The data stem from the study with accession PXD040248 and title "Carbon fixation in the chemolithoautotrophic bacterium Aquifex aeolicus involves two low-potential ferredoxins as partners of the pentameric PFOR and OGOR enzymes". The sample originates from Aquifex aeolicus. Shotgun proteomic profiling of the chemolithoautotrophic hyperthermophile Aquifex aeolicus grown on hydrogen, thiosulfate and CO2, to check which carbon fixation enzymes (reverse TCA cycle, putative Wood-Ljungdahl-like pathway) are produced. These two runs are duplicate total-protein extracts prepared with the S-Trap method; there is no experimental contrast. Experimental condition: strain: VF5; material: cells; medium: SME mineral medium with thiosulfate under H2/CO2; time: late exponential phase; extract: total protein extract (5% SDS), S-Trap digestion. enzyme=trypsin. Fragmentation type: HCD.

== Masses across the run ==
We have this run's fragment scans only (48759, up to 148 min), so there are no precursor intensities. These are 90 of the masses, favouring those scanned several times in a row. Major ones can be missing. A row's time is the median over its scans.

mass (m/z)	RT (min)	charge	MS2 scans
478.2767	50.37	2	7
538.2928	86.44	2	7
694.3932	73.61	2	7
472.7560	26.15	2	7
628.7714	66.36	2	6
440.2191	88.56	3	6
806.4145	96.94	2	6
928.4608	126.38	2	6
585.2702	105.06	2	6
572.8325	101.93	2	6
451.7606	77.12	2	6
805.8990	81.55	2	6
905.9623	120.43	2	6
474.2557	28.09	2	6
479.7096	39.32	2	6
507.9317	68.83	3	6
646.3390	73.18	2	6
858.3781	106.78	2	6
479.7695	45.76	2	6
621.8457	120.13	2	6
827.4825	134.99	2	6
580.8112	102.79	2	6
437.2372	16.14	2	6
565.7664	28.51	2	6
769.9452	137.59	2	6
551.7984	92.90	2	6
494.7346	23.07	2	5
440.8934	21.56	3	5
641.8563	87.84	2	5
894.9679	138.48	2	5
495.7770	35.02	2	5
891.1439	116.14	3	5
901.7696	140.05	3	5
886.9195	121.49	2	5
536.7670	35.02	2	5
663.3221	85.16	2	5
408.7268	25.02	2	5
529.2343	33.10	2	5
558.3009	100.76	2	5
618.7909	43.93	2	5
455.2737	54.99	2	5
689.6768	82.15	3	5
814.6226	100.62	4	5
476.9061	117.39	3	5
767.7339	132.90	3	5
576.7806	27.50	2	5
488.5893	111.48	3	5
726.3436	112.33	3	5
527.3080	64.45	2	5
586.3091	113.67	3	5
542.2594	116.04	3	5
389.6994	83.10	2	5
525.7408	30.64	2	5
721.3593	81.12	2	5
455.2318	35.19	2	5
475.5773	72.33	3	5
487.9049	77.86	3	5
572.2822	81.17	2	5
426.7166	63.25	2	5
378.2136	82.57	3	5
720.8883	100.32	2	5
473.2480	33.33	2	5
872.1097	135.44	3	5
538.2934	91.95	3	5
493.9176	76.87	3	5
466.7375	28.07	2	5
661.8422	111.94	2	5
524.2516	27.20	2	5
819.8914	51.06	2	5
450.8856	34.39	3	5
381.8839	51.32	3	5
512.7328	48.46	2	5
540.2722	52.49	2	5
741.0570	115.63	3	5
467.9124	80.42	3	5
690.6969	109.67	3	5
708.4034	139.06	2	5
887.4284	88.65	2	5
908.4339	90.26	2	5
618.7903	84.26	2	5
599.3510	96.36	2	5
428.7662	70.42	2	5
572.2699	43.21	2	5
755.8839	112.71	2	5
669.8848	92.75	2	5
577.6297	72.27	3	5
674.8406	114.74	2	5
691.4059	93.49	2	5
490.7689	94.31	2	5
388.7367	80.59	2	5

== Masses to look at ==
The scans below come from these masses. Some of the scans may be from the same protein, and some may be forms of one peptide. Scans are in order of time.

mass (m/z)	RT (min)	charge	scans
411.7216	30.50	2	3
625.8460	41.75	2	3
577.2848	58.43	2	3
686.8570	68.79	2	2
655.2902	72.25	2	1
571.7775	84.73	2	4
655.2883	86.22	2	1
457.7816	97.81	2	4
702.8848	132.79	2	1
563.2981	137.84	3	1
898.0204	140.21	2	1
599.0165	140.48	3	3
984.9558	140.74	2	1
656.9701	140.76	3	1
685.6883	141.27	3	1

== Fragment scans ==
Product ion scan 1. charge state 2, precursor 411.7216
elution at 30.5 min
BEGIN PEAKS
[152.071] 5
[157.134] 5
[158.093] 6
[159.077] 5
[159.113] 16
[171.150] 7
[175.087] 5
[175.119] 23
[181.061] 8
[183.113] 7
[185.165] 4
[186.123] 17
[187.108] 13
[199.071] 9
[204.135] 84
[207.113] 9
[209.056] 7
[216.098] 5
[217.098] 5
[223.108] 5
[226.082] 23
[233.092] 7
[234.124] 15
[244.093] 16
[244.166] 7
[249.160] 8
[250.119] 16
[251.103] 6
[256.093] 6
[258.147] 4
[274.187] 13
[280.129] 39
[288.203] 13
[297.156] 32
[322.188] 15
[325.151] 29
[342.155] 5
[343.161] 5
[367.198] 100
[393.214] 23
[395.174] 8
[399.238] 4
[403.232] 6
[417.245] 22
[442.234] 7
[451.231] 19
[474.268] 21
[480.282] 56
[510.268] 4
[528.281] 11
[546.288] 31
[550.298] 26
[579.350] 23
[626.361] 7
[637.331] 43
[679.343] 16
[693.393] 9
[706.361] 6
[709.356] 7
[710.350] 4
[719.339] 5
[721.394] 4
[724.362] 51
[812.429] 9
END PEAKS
Proposed sequence: ENVLYGK
How sure: almost certain, 99%
Not ruled out: none found
From: Adenylosuccinate lyase (purB, O66856)
Labelled peaks: [(204.14, "y2 +GK"), (367.20, "y3 +Y"), (480.28, "y4 +L"), (579.35, "y5 +V"), (693.39, "y6 +N"), (244.09, "b2 +EN"), (343.16, "b3 +V"), (186.12, "y2-H2O"), (187.11, "y2-NH3"), (226.08, "b2-H2O"), (325.15, "b3-H2O"), (216.10, "a2")]

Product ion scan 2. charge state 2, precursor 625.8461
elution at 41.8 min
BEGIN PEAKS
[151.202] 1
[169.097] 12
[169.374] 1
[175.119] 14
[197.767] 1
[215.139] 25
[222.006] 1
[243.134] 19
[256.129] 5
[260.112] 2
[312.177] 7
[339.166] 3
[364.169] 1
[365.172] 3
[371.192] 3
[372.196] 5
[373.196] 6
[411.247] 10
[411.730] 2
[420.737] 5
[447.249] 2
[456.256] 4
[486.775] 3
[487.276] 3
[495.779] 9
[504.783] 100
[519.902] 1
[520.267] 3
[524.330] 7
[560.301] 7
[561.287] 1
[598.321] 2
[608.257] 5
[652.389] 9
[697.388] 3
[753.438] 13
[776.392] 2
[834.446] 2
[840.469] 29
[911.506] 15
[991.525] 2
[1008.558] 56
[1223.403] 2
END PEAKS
Proposed sequence: IEPASTQIVHR
How sure: almost certain, 99%
Not ruled out: none found
From: Adenylosuccinate lyase (purB, O66856)
Labelled peaks: [(175.12, "y1 +R"), (312.18, "y2 +H"), (411.25, "y3 +V"), (524.33, "y4 +I"), (652.39, "y5 +Q"), (753.44, "y6 +T"), (840.47, "y7 +S"), (420.74, "y7^2"), (911.51, "y8 +A"), (456.26, "y8^2"), (1008.56, "y9 +P"), (504.78, "y9^2"), (243.13, "b2 +IE"), (411.73, "y7-H2O^2"), (447.25, "y8-H2O^2"), (991.53, "y9-NH3"), (495.78, "y9-H2O^2"), (560.30, "y10-H2O^2"), (215.14, "a2"), (169.10, "internal PA"), (256.13, "internal PAS"), (598.32, "internal PASTQI")]

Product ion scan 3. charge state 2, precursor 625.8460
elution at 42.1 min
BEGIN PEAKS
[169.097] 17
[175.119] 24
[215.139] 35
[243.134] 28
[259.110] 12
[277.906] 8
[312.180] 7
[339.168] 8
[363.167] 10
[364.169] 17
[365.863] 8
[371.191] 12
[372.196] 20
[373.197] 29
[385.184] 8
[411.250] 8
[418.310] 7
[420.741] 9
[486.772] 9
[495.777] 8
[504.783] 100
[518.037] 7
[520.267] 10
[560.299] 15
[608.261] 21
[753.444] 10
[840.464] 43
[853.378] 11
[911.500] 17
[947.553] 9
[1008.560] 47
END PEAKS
Same precursor as scan 2 and at about the same time. Shared peaks include that scan's y2, y3, y6, y7, y7^2, y8, y9 and y9^2.
Proposed sequence: IEPASTQIVHR
How sure: almost certain, 99%
Not ruled out: none found
From: Adenylosuccinate lyase (purB, O66856)
Labelled peaks: [(175.12, "y1 +R"), (312.18, "y2 +H"), (411.25, "y3 +V"), (753.44, "y6 +TQI"), (840.46, "y7 +S"), (420.74, "y7^2"), (911.50, "y8 +A"), (1008.56, "y9 +P"), (504.78, "y9^2"), (243.13, "b2 +IE"), (495.78, "y9-H2O^2"), (560.30, "y10-H2O^2"), (215.14, "a2"), (169.10, "internal PA")]

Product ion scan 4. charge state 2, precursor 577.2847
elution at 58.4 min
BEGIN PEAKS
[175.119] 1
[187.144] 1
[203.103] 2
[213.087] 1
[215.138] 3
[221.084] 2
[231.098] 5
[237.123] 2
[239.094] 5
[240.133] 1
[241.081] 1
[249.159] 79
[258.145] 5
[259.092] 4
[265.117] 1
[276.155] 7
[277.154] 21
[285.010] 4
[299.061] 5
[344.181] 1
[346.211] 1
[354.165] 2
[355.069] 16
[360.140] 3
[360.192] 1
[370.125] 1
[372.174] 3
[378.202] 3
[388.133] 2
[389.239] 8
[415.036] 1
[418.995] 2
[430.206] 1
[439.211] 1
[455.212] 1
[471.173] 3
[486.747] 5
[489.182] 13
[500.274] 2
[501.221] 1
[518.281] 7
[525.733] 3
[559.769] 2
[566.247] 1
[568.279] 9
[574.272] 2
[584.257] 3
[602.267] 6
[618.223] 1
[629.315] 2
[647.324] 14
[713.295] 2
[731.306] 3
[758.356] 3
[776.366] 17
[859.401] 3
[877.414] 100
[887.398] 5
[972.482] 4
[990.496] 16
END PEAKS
Proposed sequence: YLTEEEIEK
How sure: almost certain, 99%
Not ruled out: none found
From: Adenylosuccinate lyase (purB, O66856)
Labelled peaks: [(276.16, "y2 +EK"), (389.24, "y3 +I"), (518.28, "y4 +E"), (647.32, "y5 +E"), (776.37, "y6 +E"), (877.41, "y7 +T"), (439.21, "y7^2"), (990.50, "y8 +L"), (277.15, "b2 +YL"), (378.20, "b3 +T"), (258.15, "y2-H2O"), (500.27, "y4-H2O"), (629.32, "y5-H2O"), (758.36, "y6-H2O"), (859.40, "y7-H2O"), (430.21, "y7-H2O^2"), (972.48, "y8-H2O"), (486.75, "y8-H2O^2"), (360.19, "b3-H2O"), (249.16, "a2"), (568.28, "precursor-H2O^2"), (187.14, "internal LT-CO"), (203.10, "internal TE-CO"), (213.09, "internal TE-H2O"), (215.14, "internal LT"), (231.10, "internal TE"), (241.08, "internal EE-H2O"), (259.09, "internal EE"), (344.18, "internal LTE"), (354.17, "internal EEI-H2O"), (360.14, "internal TEE"), (370.13, "internal EEE-H2O"), (372.17, "internal EEI"), (388.13, "internal EEE"), (489.18, "internal TEEE"), (501.22, "internal EEEI")]

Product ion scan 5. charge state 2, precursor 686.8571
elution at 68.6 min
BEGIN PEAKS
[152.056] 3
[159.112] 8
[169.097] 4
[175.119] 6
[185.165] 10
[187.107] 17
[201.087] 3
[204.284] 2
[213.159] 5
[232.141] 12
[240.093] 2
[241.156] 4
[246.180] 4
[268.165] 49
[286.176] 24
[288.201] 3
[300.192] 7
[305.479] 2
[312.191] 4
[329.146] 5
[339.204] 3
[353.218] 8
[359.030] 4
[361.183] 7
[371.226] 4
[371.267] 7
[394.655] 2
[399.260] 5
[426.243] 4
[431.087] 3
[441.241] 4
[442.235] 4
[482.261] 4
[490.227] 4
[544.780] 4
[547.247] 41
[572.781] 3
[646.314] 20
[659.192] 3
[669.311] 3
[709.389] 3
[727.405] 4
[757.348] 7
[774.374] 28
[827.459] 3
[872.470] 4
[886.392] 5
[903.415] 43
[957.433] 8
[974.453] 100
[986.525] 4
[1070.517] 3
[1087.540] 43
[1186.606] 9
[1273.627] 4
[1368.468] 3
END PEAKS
Proposed sequence: VSVIAEQVGEEGR
How sure: almost certain, 99%
Not ruled out: none found
From: Adenylosuccinate lyase (purB, O66856)
Labelled peaks: [(175.12, "y1 +R"), (232.14, "y2 +G"), (361.18, "y3 +E"), (490.23, "y4 +E"), (547.25, "y5 +G"), (646.31, "y6 +V"), (774.37, "y7 +Q"), (903.42, "y8 +E"), (974.45, "y9 +A"), (1087.54, "y10 +I"), (1186.61, "y11 +V"), (1273.63, "y12 +S"), (187.11, "b2 +VS"), (286.18, "b3 +V"), (399.26, "b4 +I"), (727.41, "b7 +AEQ"), (757.35, "y7-NH3"), (886.39, "y8-NH3"), (957.43, "y9-NH3"), (1070.52, "y10-NH3"), (169.10, "b2-H2O"), (268.17, "b3-H2O"), (709.39, "b7-H2O"), (159.11, "a2"), (371.27, "a4"), (185.17, "internal VI-CO"), (201.09, "internal AE"), (213.16, "internal VI"), (300.19, "internal SVI"), (329.15, "internal AEQ"), (371.23, "internal SVIA")]

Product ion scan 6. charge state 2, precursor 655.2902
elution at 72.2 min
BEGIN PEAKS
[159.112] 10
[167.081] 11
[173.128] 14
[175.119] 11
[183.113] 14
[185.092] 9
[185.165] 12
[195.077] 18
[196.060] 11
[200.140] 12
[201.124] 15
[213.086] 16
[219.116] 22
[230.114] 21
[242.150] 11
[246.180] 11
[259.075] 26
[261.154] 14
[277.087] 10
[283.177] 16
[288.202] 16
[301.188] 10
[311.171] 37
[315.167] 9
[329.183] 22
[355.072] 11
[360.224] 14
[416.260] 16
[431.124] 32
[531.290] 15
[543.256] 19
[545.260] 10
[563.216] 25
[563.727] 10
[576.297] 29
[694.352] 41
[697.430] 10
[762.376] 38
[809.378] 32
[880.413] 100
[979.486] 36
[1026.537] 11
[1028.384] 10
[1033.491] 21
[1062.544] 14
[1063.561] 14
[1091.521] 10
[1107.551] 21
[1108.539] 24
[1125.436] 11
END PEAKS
Proposed sequence: EM(ox)GDVWSEVNK
How sure: almost certain, 99%
Not ruled out: none found
From: Adenylosuccinate lyase (purB, O66856)
Labelled peaks: [(261.15, "y2 +NK"), (360.22, "y3 +V"), (576.30, "y5 +SE"), (762.38, "y6 +W"), (1033.49, "y9 +GDV"), (277.09, "b2 +EM(ox)"), (213.09, "b2-CH4SO"), (259.08, "b2-H2O"), (431.12, "b4-H2O")]
Probable second peptide in the scan: VTQVADYDLAGR [z=2] - y1 175.12, b2 201.12, b3 329.18, y4 416.26, y5 531.29, y6 694.35, y7 809.38, y8 880.41, y9 979.49

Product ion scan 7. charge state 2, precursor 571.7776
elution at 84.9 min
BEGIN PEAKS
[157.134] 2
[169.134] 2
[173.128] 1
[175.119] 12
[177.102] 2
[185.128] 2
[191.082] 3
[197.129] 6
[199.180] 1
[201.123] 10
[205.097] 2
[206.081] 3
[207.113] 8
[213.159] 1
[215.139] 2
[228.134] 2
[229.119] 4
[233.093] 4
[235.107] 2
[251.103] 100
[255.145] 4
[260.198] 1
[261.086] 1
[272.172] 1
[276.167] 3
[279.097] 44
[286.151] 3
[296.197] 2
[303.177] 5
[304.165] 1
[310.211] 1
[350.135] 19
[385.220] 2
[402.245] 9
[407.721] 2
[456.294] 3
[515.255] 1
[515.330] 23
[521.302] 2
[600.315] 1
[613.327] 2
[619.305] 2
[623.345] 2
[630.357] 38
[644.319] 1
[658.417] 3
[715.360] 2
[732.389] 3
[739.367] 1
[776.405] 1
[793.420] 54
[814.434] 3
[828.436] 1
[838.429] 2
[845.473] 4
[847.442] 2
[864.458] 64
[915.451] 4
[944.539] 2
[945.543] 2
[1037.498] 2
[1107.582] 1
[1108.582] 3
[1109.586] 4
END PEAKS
Proposed sequence: DYAYDIVQR
How sure: almost certain, 99%
Not ruled out: none found
From: Adenylosuccinate lyase (purB, O66856)
Labelled peaks: [(175.12, "y1 +R"), (303.18, "y2 +Q"), (402.25, "y3 +V"), (515.33, "y4 +I"), (630.36, "y5 +D"), (793.42, "y6 +Y"), (864.46, "y7 +A"), (279.10, "b2 +DY"), (350.14, "b3 +A"), (286.15, "y2-NH3"), (385.22, "y3-NH3"), (613.33, "y5-NH3"), (261.09, "b2-H2O"), (251.10, "a2"), (201.12, "internal DI-CO"), (207.11, "internal YA-CO"), (213.16, "internal IV"), (228.13, "internal VQ"), (229.12, "internal DI"), (235.11, "internal YA")]

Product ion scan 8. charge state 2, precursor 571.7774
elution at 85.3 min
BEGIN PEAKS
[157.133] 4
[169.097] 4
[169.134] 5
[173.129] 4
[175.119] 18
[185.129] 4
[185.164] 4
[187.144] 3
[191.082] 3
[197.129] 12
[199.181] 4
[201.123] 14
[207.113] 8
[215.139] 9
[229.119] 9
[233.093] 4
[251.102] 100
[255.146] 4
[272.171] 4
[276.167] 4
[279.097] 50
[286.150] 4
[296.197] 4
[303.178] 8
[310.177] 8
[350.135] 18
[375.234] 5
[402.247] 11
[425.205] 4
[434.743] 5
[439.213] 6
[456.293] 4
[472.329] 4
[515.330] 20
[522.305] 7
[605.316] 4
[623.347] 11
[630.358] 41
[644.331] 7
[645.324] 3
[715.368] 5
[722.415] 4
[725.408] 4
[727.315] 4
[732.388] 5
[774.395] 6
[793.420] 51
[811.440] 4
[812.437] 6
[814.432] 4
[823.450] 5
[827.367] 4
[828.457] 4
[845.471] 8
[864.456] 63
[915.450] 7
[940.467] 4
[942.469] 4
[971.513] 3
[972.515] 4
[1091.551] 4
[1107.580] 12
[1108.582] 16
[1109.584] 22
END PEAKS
Same precursor as scan 7 and at about the same time. The peaks in common include scan 7's b3, y1, y2, y3, y4, y5, y6 and y7.
Proposed sequence: DYAYDIVQR
How sure: almost certain, 99%
Not ruled out: none found
From: Adenylosuccinate lyase (purB, O66856)
Labelled peaks: [(175.12, "y1 +R"), (303.18, "y2 +Q"), (402.25, "y3 +V"), (515.33, "y4 +I"), (630.36, "y5 +D"), (793.42, "y6 +Y"), (864.46, "y7 +A"), (279.10, "b2 +DY"), (350.14, "b3 +A"), (286.15, "y2-NH3"), (251.10, "a2"), (201.12, "internal DI-CO"), (229.12, "internal DI")]
Probable second peptide in the scan: YGMIHPAQSTTFTVR [z=3] - y3 375.23, y4 522.31, y5 623.35, y10 1107.58

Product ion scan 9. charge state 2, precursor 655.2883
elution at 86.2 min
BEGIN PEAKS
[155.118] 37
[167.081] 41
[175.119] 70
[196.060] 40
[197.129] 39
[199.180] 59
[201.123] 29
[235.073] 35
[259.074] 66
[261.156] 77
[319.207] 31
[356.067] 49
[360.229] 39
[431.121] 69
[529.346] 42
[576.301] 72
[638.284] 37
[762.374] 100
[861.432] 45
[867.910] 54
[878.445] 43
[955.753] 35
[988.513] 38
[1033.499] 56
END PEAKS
Same precursor as scan 6, but 14 min later. The peaks in common include that scan's y2, y3, y5, y6 and y9.
Proposed sequence: EM(ox)GDVWSEVNK
How sure: almost certain, 99%
Not ruled out: none found
From: Adenylosuccinate lyase (purB, O66856)
Labelled peaks: [(261.16, "y2 +NK"), (360.23, "y3 +V"), (576.30, "y5 +SE"), (762.37, "y6 +W"), (861.43, "y7 +V"), (1033.50, "y9 +GD"), (259.07, "b2-H2O"), (431.12, "b4-H2O")]

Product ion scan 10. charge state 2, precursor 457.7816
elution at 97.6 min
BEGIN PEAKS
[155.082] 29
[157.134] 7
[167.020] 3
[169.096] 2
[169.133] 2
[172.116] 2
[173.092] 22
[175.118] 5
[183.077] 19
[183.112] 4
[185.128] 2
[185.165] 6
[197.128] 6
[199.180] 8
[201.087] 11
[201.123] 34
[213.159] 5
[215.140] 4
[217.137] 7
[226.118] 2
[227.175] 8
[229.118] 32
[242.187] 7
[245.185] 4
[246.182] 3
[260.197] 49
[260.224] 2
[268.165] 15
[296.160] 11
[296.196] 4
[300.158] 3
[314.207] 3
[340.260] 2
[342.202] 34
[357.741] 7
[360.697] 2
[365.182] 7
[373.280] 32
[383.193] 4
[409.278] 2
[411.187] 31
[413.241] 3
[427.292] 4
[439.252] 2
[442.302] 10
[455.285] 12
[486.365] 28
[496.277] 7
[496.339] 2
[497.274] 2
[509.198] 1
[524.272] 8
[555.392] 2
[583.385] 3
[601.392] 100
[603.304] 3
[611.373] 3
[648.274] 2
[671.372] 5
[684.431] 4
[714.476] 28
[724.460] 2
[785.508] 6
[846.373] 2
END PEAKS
Proposed sequence: EAIDIILK
How sure: almost certain, 99%
Not ruled out: none found
From: Adenylosuccinate lyase (purB, O66856)
Labelled peaks: [(260.20, "y2 +LK"), (373.28, "y3 +I"), (486.37, "y4 +I"), (601.39, "y5 +D"), (714.48, "y6 +I"), (357.74, "y6^2"), (785.51, "y7 +A"), (201.09, "b2 +EA"), (242.19, "y2-H2O"), (583.39, "y5-H2O"), (183.08, "b2-H2O"), (296.16, "b3-H2O"), (411.19, "b4-H2O"), (524.27, "b5-H2O"), (173.09, "a2"), (157.13, "internal AI-CO"), (185.13, "internal AI"), (199.18, "internal II-CO"), (201.12, "internal ID-CO"), (227.18, "internal II"), (229.12, "internal ID"), (300.16, "internal AID"), (340.26, "internal IIL"), (342.20, "internal IDI"), (413.24, "internal AIDI"), (455.29, "internal IDII")]

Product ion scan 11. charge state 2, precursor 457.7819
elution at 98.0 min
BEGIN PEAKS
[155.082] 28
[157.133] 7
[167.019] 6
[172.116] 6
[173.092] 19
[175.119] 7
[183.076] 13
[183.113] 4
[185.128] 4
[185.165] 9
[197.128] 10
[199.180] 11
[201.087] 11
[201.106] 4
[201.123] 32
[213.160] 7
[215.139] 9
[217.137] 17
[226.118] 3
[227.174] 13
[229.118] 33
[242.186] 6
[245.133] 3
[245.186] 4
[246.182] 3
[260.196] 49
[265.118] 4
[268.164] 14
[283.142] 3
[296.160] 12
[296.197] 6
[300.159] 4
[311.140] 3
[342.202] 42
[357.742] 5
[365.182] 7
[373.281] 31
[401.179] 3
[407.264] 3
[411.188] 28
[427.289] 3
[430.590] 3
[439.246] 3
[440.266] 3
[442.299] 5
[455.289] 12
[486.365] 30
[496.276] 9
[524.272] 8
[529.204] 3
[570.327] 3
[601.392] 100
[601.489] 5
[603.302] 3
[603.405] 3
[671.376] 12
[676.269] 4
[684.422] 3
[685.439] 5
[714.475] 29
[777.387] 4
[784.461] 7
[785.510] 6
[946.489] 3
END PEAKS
Same precursor as scan 10 and at about the same time. The peaks in common include that scan's b2, y2, y3, y4, y5, y6, y6^2 and y7.
Proposed sequence: EAIDIILK
How sure: almost certain, 99%
Not ruled out: none found
From: Adenylosuccinate lyase (purB, O66856)
Labelled peaks: [(260.20, "y2 +LK"), (373.28, "y3 +I"), (486.37, "y4 +I"), (601.39, "y5 +D"), (714.48, "y6 +I"), (357.74, "y6^2"), (785.51, "y7 +A"), (201.09, "b2 +EA"), (242.19, "y2-H2O"), (183.08, "b2-H2O"), (296.16, "b3-H2O"), (411.19, "b4-H2O"), (524.27, "b5-H2O"), (173.09, "a2"), (157.13, "internal AI-CO"), (185.13, "internal AI"), (199.18, "internal II-CO"), (201.12, "internal ID-CO"), (227.17, "internal II"), (229.12, "internal ID"), (342.20, "internal IDI"), (455.29, "internal IDII")]

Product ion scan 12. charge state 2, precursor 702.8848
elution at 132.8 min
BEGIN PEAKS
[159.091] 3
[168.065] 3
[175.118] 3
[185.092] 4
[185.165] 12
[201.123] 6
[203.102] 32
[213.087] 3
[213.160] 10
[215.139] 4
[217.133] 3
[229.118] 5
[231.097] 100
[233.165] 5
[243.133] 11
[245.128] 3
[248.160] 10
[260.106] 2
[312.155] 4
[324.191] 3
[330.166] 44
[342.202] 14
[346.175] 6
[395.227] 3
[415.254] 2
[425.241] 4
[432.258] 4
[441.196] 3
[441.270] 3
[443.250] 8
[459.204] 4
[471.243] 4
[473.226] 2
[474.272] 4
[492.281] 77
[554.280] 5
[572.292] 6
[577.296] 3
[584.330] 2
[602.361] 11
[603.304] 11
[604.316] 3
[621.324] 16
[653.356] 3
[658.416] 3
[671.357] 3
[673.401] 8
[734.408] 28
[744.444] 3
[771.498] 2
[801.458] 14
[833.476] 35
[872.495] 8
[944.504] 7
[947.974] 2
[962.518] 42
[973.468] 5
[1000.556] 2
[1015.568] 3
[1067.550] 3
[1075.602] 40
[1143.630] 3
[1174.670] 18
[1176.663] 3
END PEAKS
Proposed sequence: TEVLEVLEPFTK
How sure: almost certain, 99%
Not ruled out: none found
From: Adenylosuccinate lyase (purB, O66856)
Labelled peaks: [(248.16, "y2 +TK"), (395.23, "y3 +F"), (492.28, "y4 +P"), (621.32, "y5 +E"), (734.41, "y6 +L"), (833.48, "y7 +V"), (962.52, "y8 +E"), (1075.60, "y9 +L"), (1174.67, "y10 +V"), (231.10, "b2 +TE"), (330.17, "b3 +V"), (443.25, "b4 +L"), (572.29, "b5 +E"), (671.36, "b6 +V"), (474.27, "y4-H2O"), (944.50, "y8-H2O"), (213.09, "b2-H2O"), (312.16, "b3-H2O"), (425.24, "b4-H2O"), (554.28, "b5-H2O"), (653.36, "b6-H2O"), (203.10, "a2"), (415.25, "a4"), (185.17, "internal VL-CO"), (201.12, "internal EV-CO"), (213.16, "internal VL"), (215.14, "internal LE-CO"), (217.13, "internal PF-CO"), (229.12, "internal EV"), (243.13, "internal LE"), (245.13, "internal PF"), (324.19, "internal EVL-H2O"), (342.20, "internal EVL"), (346.18, "internal PFT"), (441.27, "internal VLEV"), (471.24, "internal EVLE")]
Probable second peptide in the scan: FLQDEIGLLEVK [z=2] - y6 658.42, y7 771.50, y9 1015.57, y10 1143.63

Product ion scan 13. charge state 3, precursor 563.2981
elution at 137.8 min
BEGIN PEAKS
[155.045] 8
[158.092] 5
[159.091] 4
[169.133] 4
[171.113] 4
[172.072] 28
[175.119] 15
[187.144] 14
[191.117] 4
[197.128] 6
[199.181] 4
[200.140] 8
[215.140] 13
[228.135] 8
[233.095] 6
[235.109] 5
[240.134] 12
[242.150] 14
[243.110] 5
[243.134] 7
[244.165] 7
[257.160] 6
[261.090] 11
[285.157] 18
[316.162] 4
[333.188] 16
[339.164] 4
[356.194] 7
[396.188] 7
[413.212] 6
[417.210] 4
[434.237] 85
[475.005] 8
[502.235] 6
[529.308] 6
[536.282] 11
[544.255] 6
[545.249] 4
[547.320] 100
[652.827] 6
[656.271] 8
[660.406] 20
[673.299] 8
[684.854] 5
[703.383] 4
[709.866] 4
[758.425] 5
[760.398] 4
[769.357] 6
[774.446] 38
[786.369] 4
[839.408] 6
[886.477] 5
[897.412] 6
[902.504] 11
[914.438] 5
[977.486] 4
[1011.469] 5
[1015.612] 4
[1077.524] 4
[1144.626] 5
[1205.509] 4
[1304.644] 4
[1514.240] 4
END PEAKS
Proposed sequence: GNLQMELQNLLTSAR
How sure: almost certain, 99%
Not ruled out: none found
From: Uncharacterized protein aq_1426 (aq_1426, O67419)
Labelled peaks: [(175.12, "y1 +R"), (333.19, "y3 +SA"), (434.24, "y4 +T"), (547.32, "y5 +L"), (660.41, "y6 +L"), (774.45, "y7 +N"), (902.50, "y8 +Q"), (1144.63, "y10 +EL"), (172.07, "b2 +GN"), (285.16, "b3 +L"), (413.21, "b4 +Q"), (544.26, "b5 +M"), (673.30, "b6 +E"), (914.44, "b8 +LQ"), (158.09, "y1-NH3"), (316.16, "y3-NH3"), (417.21, "y4-NH3"), (529.31, "y5-H2O"), (155.05, "b2-NH3"), (396.19, "b4-NH3"), (656.27, "b6-NH3"), (769.36, "b7-NH3"), (897.41, "b8-NH3"), (1011.47, "b9-NH3"), (257.16, "a3"), (187.14, "internal LT-CO"), (197.13, "internal LT-H2O"), (200.14, "internal NL-CO"), (215.14, "internal LT"), (228.14, "internal NL"), (233.10, "internal ME-CO"), (242.15, "internal LQ"), (243.11, "internal QN"), (243.13, "internal EL"), (261.09, "internal ME"), (356.19, "internal NLQ"), (502.24, "internal LQME")]

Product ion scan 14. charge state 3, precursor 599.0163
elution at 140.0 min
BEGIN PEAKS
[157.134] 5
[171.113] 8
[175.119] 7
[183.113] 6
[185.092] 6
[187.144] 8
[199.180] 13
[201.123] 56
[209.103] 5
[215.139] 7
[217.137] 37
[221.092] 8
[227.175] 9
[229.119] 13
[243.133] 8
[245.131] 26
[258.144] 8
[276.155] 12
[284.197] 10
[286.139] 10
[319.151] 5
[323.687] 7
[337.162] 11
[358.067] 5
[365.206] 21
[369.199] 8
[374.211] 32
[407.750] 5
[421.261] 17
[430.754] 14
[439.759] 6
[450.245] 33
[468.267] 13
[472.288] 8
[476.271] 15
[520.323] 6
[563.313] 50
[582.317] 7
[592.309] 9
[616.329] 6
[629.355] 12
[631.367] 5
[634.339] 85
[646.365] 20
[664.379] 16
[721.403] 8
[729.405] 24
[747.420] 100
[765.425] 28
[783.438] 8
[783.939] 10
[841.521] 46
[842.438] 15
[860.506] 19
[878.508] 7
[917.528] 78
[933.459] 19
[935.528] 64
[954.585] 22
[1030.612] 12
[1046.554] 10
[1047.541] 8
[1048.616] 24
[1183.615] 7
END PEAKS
Proposed sequence: HAQLLTTLGLIASSLEK
How sure: almost certain, 99%
Not ruled out: none found
From: Adenylosuccinate lyase (purB, O66856)
Labelled peaks: [(276.16, "y2 +EK"), (476.27, "y4 +SL"), (634.34, "y6 +AS"), (747.42, "y7 +I"), (374.21, "y7^2"), (860.51, "y8 +L"), (430.75, "y8^2"), (917.53, "y9 +G"), (1030.61, "y10 +L"), (209.10, "b2 +HA"), (337.16, "b3 +Q"), (450.25, "b4 +L"), (664.38, "b6 +LT"), (765.43, "b7 +T"), (878.51, "b8 +L"), (439.76, "b8^2"), (935.53, "b9 +G"), (468.27, "b9^2"), (1048.62, "b10 +L"), (258.14, "y2-H2O"), (616.33, "y6-H2O"), (729.41, "y7-H2O"), (365.21, "y7-H2O^2"), (319.15, "b3-H2O"), (646.37, "b6-H2O"), (323.69, "b6-H2O^2"), (171.11, "internal LG"), (183.11, "internal SL-H2O"), (187.14, "internal LT-CO"), (199.18, "internal LL-CO"), (201.12, "internal SL"), (215.14, "internal LT"), (227.18, "internal LL"), (243.13, "internal LE"), (284.20, "internal LGL")]

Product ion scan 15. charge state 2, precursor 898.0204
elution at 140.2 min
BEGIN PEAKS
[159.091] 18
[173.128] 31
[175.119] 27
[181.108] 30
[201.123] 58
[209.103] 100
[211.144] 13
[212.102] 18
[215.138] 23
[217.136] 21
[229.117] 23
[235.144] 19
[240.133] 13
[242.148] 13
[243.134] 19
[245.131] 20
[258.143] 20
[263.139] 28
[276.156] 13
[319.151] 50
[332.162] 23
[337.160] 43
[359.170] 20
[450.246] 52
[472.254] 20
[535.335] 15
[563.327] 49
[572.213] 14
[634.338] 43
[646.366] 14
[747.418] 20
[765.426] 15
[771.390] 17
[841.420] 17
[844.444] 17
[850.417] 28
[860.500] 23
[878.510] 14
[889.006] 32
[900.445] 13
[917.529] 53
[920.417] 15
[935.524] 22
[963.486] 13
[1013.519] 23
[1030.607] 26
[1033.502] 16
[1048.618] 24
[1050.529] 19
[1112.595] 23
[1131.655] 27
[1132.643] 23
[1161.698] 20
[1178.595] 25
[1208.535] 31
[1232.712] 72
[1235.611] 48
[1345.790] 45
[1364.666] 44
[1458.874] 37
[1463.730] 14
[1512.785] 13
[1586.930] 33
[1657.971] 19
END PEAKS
The same neutral mass as scan 14, at another charge and at about the same time. Shared peaks include that scan's b9, b10, y2, y6, y7, y8, y9 and y10.
Proposed sequence: HAQLLTTLGLIASSLEK
How sure: almost certain, 99%
Not ruled out: none found
From: Adenylosuccinate lyase (purB, O66856)
Labelled peaks: [(276.16, "y2 +EK"), (634.34, "y6"), (747.42, "y7 +I"), (860.50, "y8 +L"), (917.53, "y9 +G"), (1030.61, "y10 +L"), (1131.66, "y11 +T"), (1345.79, "y13 +LT"), (1458.87, "y14 +L"), (1586.93, "y15 +Q"), (1657.97, "y16 +A"), (209.10, "b2 +HA"), (337.16, "b3 +Q"), (450.25, "b4 +L"), (563.33, "b5 +L"), (765.43, "b7 +TT"), (878.51, "b8 +L"), (935.52, "b9 +G"), (1048.62, "b10 +L"), (1161.70, "b11 +I"), (1232.71, "b12 +A"), (258.14, "y2-H2O"), (319.15, "b3-H2O"), (646.37, "b6-H2O"), (181.11, "a2"), (535.34, "a5"), (889.01, "precursor-H2O^2"), (173.13, "internal SL-CO"), (201.12, "internal SL"), (215.14, "internal LT"), (242.15, "internal QL"), (243.13, "internal LE")]

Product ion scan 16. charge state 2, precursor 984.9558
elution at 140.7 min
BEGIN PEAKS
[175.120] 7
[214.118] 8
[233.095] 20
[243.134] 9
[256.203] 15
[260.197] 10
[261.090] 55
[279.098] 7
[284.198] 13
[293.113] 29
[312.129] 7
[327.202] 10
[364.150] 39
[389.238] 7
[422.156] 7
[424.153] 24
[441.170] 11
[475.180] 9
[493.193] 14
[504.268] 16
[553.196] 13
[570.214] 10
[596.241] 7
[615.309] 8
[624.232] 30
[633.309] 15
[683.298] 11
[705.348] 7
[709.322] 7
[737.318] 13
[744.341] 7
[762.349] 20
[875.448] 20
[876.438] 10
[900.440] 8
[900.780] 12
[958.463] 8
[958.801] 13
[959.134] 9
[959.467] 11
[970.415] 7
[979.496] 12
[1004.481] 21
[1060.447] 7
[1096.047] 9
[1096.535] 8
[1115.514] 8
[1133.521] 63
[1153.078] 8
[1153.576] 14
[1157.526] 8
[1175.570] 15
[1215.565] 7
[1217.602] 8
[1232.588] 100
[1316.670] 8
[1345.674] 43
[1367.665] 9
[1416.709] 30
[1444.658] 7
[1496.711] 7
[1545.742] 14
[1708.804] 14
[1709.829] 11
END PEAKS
Proposed sequence: MEYEAIVEELEEDELK
How sure: almost certain, 99%
Not ruled out: none found
From: Uncharacterized protein aq_1426 (aq_1426, O67419)
Labelled peaks: [(260.20, "y2 +LK"), (389.24, "y3 +E"), (504.27, "y4 +D"), (633.31, "y5 +E"), (762.35, "y6 +E"), (1004.48, "y8 +EL"), (1133.52, "y9 +E"), (1232.59, "y10 +V"), (1345.67, "y11 +I"), (1416.71, "y12 +A"), (1545.74, "y13 +E"), (1708.80, "y14 +Y"), (261.09, "b2 +ME"), (424.15, "b3 +Y"), (553.20, "b4 +E"), (624.23, "b5 +A"), (737.32, "b6 +I"), (744.34, "y6-H2O"), (1115.51, "y9-H2O"), (1215.57, "y10-NH3"), (233.10, "a2"), (596.24, "a5"), (709.32, "a6"), (243.13, "internal EL"), (284.20, "internal AIV"), (293.11, "internal EY"), (364.15, "internal YEA"), (422.16, "internal EYE"), (493.19, "internal EYEA")]

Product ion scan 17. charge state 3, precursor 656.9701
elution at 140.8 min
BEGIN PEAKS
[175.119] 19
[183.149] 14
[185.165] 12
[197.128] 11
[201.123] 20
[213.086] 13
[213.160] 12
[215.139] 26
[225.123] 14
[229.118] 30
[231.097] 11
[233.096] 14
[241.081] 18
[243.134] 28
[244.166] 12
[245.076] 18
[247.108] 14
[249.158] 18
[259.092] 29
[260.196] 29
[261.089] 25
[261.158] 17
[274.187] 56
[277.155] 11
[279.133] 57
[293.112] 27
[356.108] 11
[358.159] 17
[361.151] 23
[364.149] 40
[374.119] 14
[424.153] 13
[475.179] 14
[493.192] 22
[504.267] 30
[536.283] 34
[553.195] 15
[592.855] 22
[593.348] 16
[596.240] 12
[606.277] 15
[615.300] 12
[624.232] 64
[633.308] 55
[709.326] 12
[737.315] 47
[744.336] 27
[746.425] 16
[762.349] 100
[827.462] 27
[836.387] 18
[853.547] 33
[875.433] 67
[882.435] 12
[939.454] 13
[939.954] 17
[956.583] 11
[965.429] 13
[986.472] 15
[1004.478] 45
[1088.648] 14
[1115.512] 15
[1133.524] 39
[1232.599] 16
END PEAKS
Same neutral mass as scan 16, in a different charge state and at about the same time. Recurring here: scan 16's b6, y2, y4, y5, y6, y8, y9 and y10.
Proposed sequence: MEYEAIVEELEEDELK
How sure: almost certain, 99%
Not ruled out: none found
From: Uncharacterized protein aq_1426 (aq_1426, O67419)
Labelled peaks: [(260.20, "y2 +LK"), (504.27, "y4 +DE"), (633.31, "y5 +E"), (762.35, "y6 +E"), (875.43, "y7 +L"), (1004.48, "y8 +E"), (1133.52, "y9 +E"), (1232.60, "y10 +V"), (261.09, "b2 +ME"), (424.15, "b3 +Y"), (553.20, "b4 +E"), (624.23, "b5 +A"), (737.32, "b6 +I"), (836.39, "b7 +V"), (965.43, "b8 +E"), (615.30, "y5-H2O"), (744.34, "y6-H2O"), (986.47, "y8-H2O"), (1115.51, "y9-H2O"), (233.10, "a2"), (596.24, "a5"), (709.33, "a6"), (185.17, "internal IV-CO"), (201.12, "internal VE-CO"), (213.16, "internal IV"), (215.14, "internal EL-CO"), (225.12, "internal EL-H2O"), (229.12, "internal VE"), (231.10, "internal EE-CO"), (241.08, "internal EE-H2O"), (243.13, "internal EL"), (245.08, "internal ED"), (259.09, "internal EE"), (293.11, "internal EY"), (356.11, "internal EED-H2O"), (358.16, "internal VEE"), (364.15, "internal YEA"), (374.12, "internal EED"), (493.19, "internal EYEA")]

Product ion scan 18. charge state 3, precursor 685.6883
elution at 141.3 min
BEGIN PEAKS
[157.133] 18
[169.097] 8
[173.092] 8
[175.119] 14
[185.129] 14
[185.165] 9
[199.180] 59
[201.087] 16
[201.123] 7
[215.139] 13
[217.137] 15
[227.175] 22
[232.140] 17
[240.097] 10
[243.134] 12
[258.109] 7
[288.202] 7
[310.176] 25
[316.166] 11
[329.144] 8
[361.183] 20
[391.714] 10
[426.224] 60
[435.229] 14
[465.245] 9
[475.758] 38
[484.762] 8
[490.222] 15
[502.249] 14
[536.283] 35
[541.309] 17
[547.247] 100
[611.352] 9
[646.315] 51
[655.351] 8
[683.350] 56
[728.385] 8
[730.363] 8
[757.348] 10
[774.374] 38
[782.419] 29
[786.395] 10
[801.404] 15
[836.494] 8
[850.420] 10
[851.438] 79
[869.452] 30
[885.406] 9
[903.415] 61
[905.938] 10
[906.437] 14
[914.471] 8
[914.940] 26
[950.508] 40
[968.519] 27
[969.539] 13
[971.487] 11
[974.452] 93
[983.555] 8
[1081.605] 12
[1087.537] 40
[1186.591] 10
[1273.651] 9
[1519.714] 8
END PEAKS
Against scan 5, this peptide measures about 682.34 Da heavier. Shared peaks include that scan's y3, y4, y5, y6, y7, y8, y9 and y10. Moved by the same mass: scan 5's b2 to 869.45 (b8 here), b3 to 968.52 (b9 here), b4 to 1081.61 (b10 here).
Proposed sequence: HDVLAFVSVIAEQVGEEGR
How sure: almost certain, 99%
Not ruled out: none found
From: Adenylosuccinate lyase (purB, O66856)
Labelled peaks: [(175.12, "y1 +R"), (232.14, "y2 +G"), (361.18, "y3 +E"), (490.22, "y4 +E"), (547.25, "y5 +G"), (646.32, "y6 +V"), (774.37, "y7 +Q"), (903.42, "y8 +E"), (974.45, "y9 +A"), (1087.54, "y10 +I"), (465.25, "b4"), (536.28, "b5 +A"), (683.35, "b6 +F"), (782.42, "b7 +V"), (391.71, "b7^2"), (869.45, "b8 +S"), (435.23, "b8^2"), (968.52, "b9 +V"), (484.76, "b9^2"), (1081.61, "b10 +I"), (541.31, "b10^2"), (757.35, "y7-NH3"), (885.41, "y8-H2O"), (851.44, "b8-H2O"), (426.22, "b8-H2O^2"), (950.51, "b9-H2O"), (475.76, "b9-H2O^2"), (655.35, "a6"), (157.13, "internal LA-CO"), (173.09, "internal AE-CO"), (185.13, "internal LA"), (201.09, "internal AE"), (240.10, "internal EQ-H2O"), (258.11, "internal EQ"), (329.14, "internal AEQ")]

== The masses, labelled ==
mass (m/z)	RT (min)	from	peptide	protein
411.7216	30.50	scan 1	ENVLYGK	purB
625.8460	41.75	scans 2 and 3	IEPASTQIVHR	purB
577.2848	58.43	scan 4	YLTEEEIEK	purB
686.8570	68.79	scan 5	VSVIAEQVGEEGR	purB
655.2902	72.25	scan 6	EM(ox)GDVWSEVNK	purB
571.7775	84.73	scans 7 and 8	DYAYDIVQR	purB
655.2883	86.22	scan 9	EM(ox)GDVWSEVNK	purB
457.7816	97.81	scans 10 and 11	EAIDIILK	purB
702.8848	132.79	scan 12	TEVLEVLEPFTK	purB
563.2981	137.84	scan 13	GNLQMELQNLLTSAR	aq_1426
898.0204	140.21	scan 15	HAQLLTTLGLIASSLEK	purB
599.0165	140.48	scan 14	HAQLLTTLGLIASSLEK	purB
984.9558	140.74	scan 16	MEYEAIVEELEEDELK	aq_1426
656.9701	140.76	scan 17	MEYEAIVEELEEDELK	aq_1426
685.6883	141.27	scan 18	HDVLAFVSVIAEQVGEEGR	purB

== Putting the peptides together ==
- Scans 1, 2, 3, 4, 5, 6, 7, 8, 9, 10, 11, 12, 14, 15 and 18: 10 peptides of Adenylosuccinate lyase (purB, O66856). These scans cover residues 9-19, 71-89, 111-118, 176-182, 209-219, 222-238, 249-260, 372-380 and 405-413 of its 437 residues.
- Scans 13, 16 and 17: 2 peptides of Uncharacterized protein aq_1426 (aq_1426, O67419). These scans cover residues 13-27 and 31-46 of its 100 residues.